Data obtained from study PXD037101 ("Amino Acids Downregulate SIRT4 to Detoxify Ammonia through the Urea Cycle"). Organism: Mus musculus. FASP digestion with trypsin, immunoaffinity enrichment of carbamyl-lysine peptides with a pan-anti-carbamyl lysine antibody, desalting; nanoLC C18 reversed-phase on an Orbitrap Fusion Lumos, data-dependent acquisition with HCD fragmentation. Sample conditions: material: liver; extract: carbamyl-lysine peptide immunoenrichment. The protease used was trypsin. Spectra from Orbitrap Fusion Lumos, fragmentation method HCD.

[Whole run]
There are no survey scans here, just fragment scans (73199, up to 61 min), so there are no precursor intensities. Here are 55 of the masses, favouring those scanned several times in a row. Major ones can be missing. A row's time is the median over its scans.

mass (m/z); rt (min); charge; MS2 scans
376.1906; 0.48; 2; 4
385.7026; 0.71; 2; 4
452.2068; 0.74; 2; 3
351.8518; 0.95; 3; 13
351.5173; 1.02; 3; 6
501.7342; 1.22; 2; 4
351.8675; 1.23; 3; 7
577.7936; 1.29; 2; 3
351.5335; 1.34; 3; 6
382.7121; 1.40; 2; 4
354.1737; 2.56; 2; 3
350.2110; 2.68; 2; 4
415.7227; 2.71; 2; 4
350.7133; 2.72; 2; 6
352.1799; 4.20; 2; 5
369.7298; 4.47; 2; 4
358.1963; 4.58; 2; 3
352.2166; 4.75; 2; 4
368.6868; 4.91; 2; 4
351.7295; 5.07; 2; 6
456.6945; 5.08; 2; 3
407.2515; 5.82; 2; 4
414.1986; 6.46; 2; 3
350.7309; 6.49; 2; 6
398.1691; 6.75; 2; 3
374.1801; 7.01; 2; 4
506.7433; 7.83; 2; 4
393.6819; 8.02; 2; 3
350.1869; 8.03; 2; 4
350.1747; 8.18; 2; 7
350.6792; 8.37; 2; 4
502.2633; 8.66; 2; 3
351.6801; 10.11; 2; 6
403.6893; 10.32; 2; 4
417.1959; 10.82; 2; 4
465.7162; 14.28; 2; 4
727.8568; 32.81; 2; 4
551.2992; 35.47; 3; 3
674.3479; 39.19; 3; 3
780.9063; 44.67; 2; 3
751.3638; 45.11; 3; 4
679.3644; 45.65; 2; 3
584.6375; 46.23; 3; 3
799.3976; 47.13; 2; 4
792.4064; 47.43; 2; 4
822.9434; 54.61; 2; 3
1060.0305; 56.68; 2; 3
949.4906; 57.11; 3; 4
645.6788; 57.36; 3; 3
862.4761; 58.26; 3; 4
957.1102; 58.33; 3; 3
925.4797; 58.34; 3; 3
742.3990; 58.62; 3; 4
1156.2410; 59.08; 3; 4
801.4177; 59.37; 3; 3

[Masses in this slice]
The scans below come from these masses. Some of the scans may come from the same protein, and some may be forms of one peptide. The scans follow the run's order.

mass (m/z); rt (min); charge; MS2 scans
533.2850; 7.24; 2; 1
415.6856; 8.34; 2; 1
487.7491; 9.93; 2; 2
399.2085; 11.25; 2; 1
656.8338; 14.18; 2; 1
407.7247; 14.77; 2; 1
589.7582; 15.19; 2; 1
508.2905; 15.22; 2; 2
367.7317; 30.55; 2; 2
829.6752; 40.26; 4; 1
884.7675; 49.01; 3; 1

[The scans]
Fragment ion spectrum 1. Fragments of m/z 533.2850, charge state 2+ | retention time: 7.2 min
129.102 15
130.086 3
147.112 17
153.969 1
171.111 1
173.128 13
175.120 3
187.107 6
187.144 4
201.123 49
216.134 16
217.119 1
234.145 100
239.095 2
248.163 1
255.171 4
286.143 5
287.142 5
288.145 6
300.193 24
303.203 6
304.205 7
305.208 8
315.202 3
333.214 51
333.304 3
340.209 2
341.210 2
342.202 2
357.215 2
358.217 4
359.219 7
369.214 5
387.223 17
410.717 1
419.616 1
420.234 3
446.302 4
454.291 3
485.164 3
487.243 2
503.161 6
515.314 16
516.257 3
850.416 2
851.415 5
Annotation: no ion series assigned
Matches: not identified

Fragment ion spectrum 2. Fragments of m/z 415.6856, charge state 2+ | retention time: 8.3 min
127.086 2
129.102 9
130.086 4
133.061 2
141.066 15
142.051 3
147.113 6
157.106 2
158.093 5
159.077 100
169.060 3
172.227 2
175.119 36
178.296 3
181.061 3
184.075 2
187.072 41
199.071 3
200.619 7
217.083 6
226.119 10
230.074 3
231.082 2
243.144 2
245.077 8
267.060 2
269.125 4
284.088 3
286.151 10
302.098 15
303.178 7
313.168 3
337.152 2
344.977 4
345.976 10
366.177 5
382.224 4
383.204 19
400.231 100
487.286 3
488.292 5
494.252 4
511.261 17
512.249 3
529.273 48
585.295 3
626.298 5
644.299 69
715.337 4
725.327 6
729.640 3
Annotation: 175.119: y1 | 303.178: y2 | 400.231: y3 | 529.273: y4 | 644.299: y5 | 715.337: y6 | 187.072: b2 | 302.098: b3 | 158.093: y1-17 | 286.151: y2-17 | 383.204: y3-17 | 511.261: y4-18 | 512.249: y4-17 | 169.060: b2-18 | 284.088: b3-18 | 159.077: a2 | 217.083: internal DE-28 | 226.119: internal PQ | 245.077: internal DE
Matches:
1. DADEPQR (confident, 99%)
Protein: Galactokinase (Galk1, Q9R0N0)

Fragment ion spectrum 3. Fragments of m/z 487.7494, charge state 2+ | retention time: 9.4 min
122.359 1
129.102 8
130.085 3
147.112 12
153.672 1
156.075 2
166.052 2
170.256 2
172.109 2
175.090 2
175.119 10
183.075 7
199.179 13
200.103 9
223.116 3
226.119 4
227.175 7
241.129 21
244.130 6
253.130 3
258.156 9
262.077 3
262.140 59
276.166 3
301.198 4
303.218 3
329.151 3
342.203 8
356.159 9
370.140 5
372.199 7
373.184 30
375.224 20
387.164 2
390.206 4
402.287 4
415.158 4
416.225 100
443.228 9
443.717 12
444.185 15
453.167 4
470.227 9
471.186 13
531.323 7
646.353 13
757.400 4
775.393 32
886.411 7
Annotation: 175.119: y1 | 303.218: y2 | 402.287: y3 | 531.323: y4 | 646.353: y5 | 775.393: y6 | 200.103: b2 | 329.151: b3 | 886.411: y7-17 | 443.228: y7-18(2+) | 443.717: y7-17(2+) | 183.075: b2-17 | 172.109: a2
Matches:
1. AQEDEVKR (confident, 99%)
Protein: Sec1 family domain-containing protein 1 (Scfd1, Q8BRF7)

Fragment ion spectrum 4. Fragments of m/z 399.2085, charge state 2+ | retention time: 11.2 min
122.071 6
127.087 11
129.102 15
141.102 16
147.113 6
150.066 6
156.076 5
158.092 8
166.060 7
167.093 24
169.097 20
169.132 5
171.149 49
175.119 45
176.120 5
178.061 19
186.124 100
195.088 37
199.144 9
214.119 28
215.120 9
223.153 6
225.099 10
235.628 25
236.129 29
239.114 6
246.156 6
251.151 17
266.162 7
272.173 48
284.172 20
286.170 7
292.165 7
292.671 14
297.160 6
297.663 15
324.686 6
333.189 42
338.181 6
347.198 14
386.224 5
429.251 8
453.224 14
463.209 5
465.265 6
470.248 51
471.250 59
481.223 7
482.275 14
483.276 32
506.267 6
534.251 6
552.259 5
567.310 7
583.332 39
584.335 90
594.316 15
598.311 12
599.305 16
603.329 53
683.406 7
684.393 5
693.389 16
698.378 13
Annotation: 175.119: y1 | 506.267: y4 | 603.329: y5 | 195.088: b2 | 158.092: y1-17 | 167.093: a2 | 176.120: y1 isotope
Matches:
1. GHPVTMR (fairly confident, 85%)
Protein: 4'-phosphopantetheine phosphatase (Pank4, Q80YV4)

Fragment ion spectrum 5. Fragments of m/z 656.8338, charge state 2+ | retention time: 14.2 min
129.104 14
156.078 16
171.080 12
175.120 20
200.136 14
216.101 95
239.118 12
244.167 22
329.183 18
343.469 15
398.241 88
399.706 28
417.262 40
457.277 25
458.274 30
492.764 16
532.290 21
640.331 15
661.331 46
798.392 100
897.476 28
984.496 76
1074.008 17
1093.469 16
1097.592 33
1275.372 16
Annotation: 175.120: y1 | 417.262: y3 | 532.290: y4 | 661.331: y5 | 798.392: y6 | 399.706: y6(2+) | 984.496: y8 | 1097.592: y9 | 216.101: b2 | 329.183: b3
Matches:
1. TNLSVHEDKNR (confident, 99%)
Protein: Kinesin-1 heavy chain (Kif5b, Q61768) (or a close relative)

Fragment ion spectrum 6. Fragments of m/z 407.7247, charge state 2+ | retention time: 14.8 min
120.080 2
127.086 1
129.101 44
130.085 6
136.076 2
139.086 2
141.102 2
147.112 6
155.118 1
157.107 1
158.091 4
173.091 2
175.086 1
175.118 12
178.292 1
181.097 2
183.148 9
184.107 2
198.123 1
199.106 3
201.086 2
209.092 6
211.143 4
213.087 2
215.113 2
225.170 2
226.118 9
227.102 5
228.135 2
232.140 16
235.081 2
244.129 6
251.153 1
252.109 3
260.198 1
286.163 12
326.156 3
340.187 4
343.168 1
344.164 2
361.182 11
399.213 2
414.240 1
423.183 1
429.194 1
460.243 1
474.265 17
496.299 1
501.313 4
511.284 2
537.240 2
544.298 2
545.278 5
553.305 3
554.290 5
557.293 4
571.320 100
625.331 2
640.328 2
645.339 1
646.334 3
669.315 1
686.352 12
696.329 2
Annotation: 175.118: y1 | 232.140: y2 | 361.182: y3 | 474.265: y4 | 571.320: y5 | 286.163: y5(2+) | 686.352: y6 | 244.129: b2 | 640.328: b6 | 157.107: y1-18 | 158.091: y1-17 | 215.113: y2-17 | 343.168: y3-18 | 553.305: y5-18 | 554.290: y5-17 | 669.315: y6-17 | 226.118: b2-18 | 227.102: b2-17 | 399.213: parent-17(2+) | 183.148: internal PL-28 | 211.143: internal PL | 213.087: internal DP | 340.187: internal PLE
Matches:
1. KDPLEGR (confident, 99%)
Protein: Malectin (Mlec, Q6ZQI3)

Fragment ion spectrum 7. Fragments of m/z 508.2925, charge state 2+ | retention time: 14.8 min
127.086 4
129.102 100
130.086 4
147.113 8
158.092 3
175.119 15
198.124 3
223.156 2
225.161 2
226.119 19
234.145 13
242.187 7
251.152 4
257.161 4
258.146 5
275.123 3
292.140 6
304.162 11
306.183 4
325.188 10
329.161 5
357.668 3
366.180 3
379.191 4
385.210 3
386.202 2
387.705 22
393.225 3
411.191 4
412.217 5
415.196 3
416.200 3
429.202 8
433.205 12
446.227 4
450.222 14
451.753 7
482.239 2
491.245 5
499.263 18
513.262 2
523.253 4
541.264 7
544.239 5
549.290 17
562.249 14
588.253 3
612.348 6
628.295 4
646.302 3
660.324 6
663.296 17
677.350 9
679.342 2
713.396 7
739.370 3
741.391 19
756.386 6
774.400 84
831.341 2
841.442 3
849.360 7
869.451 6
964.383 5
Annotation: 147.113: y1 | 234.145: y2 | 450.222: y4 | 549.290: y5 | 677.350: y6 | 774.400: y7 | 387.705: y7(2+) | 451.753: y8(2+) | 242.187: b2 | 129.102: y1-18 | 130.086: y1-17 | 660.324: y6-17 | 756.386: y7-18 | 379.191: y7-17(2+) | 225.161: b2-17 | 325.188: internal PQV | 541.264: internal PQVSE | 628.295: internal PQVSES
Matches:
1. LKPQVSESK (confident, 98%)
Protein: Acyl-coenzyme A thioesterase 8 (Acot8, P58137)

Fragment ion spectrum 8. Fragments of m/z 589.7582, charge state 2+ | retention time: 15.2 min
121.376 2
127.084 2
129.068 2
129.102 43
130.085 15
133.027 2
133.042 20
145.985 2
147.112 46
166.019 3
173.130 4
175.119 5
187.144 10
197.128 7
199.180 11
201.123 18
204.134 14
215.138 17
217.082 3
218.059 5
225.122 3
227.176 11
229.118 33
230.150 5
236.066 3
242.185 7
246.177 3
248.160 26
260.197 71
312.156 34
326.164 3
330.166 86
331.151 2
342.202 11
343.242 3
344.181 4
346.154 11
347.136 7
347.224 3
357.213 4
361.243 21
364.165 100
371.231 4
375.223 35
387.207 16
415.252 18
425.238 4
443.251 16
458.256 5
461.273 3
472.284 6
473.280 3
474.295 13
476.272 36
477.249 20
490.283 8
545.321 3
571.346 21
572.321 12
Annotation: no ion series assigned
Matches: none found

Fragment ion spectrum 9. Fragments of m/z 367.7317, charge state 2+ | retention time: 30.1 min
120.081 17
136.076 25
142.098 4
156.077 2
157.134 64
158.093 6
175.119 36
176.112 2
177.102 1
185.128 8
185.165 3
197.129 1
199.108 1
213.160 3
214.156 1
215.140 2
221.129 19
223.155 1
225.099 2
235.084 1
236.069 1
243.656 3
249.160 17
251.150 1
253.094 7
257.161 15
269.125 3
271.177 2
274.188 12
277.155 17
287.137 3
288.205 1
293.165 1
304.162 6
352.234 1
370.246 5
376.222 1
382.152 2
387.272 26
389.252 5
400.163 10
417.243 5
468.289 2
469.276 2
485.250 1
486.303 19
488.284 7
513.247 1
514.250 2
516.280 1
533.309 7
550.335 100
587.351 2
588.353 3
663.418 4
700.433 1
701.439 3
Annotation: 663.418: y6 | 257.161: b3 | 370.246: b4 | 588.353: b6 | 277.155: y2-17 | 352.234: b4-18 | 120.081: immonium F
Matches:
1. AGKLAFK (fairly confident, 90%)
Protein: Fascin-2 (Fscn2, Q32M02)

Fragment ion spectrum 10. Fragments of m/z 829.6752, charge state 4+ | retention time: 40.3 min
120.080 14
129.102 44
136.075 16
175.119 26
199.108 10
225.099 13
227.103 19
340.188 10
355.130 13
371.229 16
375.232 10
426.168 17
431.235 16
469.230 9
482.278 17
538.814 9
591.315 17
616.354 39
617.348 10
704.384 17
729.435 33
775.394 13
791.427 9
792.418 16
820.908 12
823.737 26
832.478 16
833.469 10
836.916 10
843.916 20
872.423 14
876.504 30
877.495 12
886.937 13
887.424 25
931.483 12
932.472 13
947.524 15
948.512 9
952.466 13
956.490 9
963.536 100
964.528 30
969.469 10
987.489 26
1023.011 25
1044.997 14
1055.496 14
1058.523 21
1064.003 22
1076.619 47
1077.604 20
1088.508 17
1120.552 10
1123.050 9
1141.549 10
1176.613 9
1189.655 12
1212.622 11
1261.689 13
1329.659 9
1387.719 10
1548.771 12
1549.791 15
Annotation: 175.119: y1 | 431.235: y3 | 616.354: y4 | 729.435: y5 | 876.504: y6 | 963.536: y7 | 482.278: y7(2+) | 1076.619: y8 | 538.814: y8(2+) | 371.229: b3 | 1064.003: b21(2+) | 969.469: b19-18(2+) | 340.188: internal IEP | 469.230: internal IEPE | 120.080: immonium F
Matches:
1. KIEPELEGSSAVTSHDSSTNGLISFIK(cam)QQR (tentative, 40%)
Protein: Glucose-6-phosphate isomerase (Gpi, P06745), if the peptide is right

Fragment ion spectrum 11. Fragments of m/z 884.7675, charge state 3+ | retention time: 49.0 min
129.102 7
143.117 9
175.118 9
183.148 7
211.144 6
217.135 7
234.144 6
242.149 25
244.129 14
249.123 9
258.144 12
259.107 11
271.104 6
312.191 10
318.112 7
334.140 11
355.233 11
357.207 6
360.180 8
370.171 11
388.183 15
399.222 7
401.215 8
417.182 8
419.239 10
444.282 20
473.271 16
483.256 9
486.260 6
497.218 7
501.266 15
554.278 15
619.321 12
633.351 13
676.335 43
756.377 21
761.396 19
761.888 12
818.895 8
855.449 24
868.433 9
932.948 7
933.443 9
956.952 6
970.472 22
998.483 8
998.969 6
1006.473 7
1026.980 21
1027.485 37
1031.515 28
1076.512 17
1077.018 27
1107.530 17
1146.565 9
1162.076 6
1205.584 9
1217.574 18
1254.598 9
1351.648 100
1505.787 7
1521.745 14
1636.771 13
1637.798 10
Annotation: 175.118: y1 | 419.239: y3 | 619.321: y5 | 756.377: y6 | 855.449: y7 | 970.472: y8 | 1107.530: y9 | 554.278: y9(2+) | 1254.598: y10 | 1351.648: y11 | 676.335: y11(2+) | 1521.745: y13 | 1636.771: y14 | 818.895: y14(2+) | 868.433: y15(2+) | 932.948: y16(2+) | 998.483: y17(2+) | 1026.980: y18(2+) | 1076.512: y19(2+) | 244.129: b3 | 388.183: b5 | 501.266: b6 | 370.171: b5-18 | 483.256: b6-18 | 473.271: a6 | 183.148: internal LP-28 | 211.144: internal LP | 258.144: internal SGI | 318.112: internal GME | 417.182: internal VGME | 933.443: y16(2+) isotope | 1027.485: y18(2+) isotope | 1077.018: y19(2+) isotope
Matches:
1. SGVSGIVGMEVDGLPFHDVHAEMIR (confident, 99%)
Protein: D-glutamate cyclase, mitochondrial (Dglucy, Q8BH86)

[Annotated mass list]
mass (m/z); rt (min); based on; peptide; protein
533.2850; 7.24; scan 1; unlabelled; -
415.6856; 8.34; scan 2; DADEPQR; Galk1
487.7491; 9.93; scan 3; AQEDEVKR; Scfd1
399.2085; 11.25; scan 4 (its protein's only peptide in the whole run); GHPVTMR; Pank4 (rests on one peptide)
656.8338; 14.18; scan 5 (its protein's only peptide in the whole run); TNLSVHEDKNR; Kif5b (or a close relative) (rests on one peptide)
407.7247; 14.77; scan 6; KDPLEGR; Mlec
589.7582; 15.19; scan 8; unlabelled; -
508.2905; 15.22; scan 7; LKPQVSESK; Acot8
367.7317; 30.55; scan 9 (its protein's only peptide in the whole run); AGKLAFK; Fscn2 (rests on one peptide)
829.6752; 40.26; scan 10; KIEPELEGSSAVTSHDSSTNGLISFIK(cam)QQR (only a guess); Gpi, if the peptide is right
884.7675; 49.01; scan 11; SGVSGIVGMEVDGLPFHDVHAEMIR; Dglucy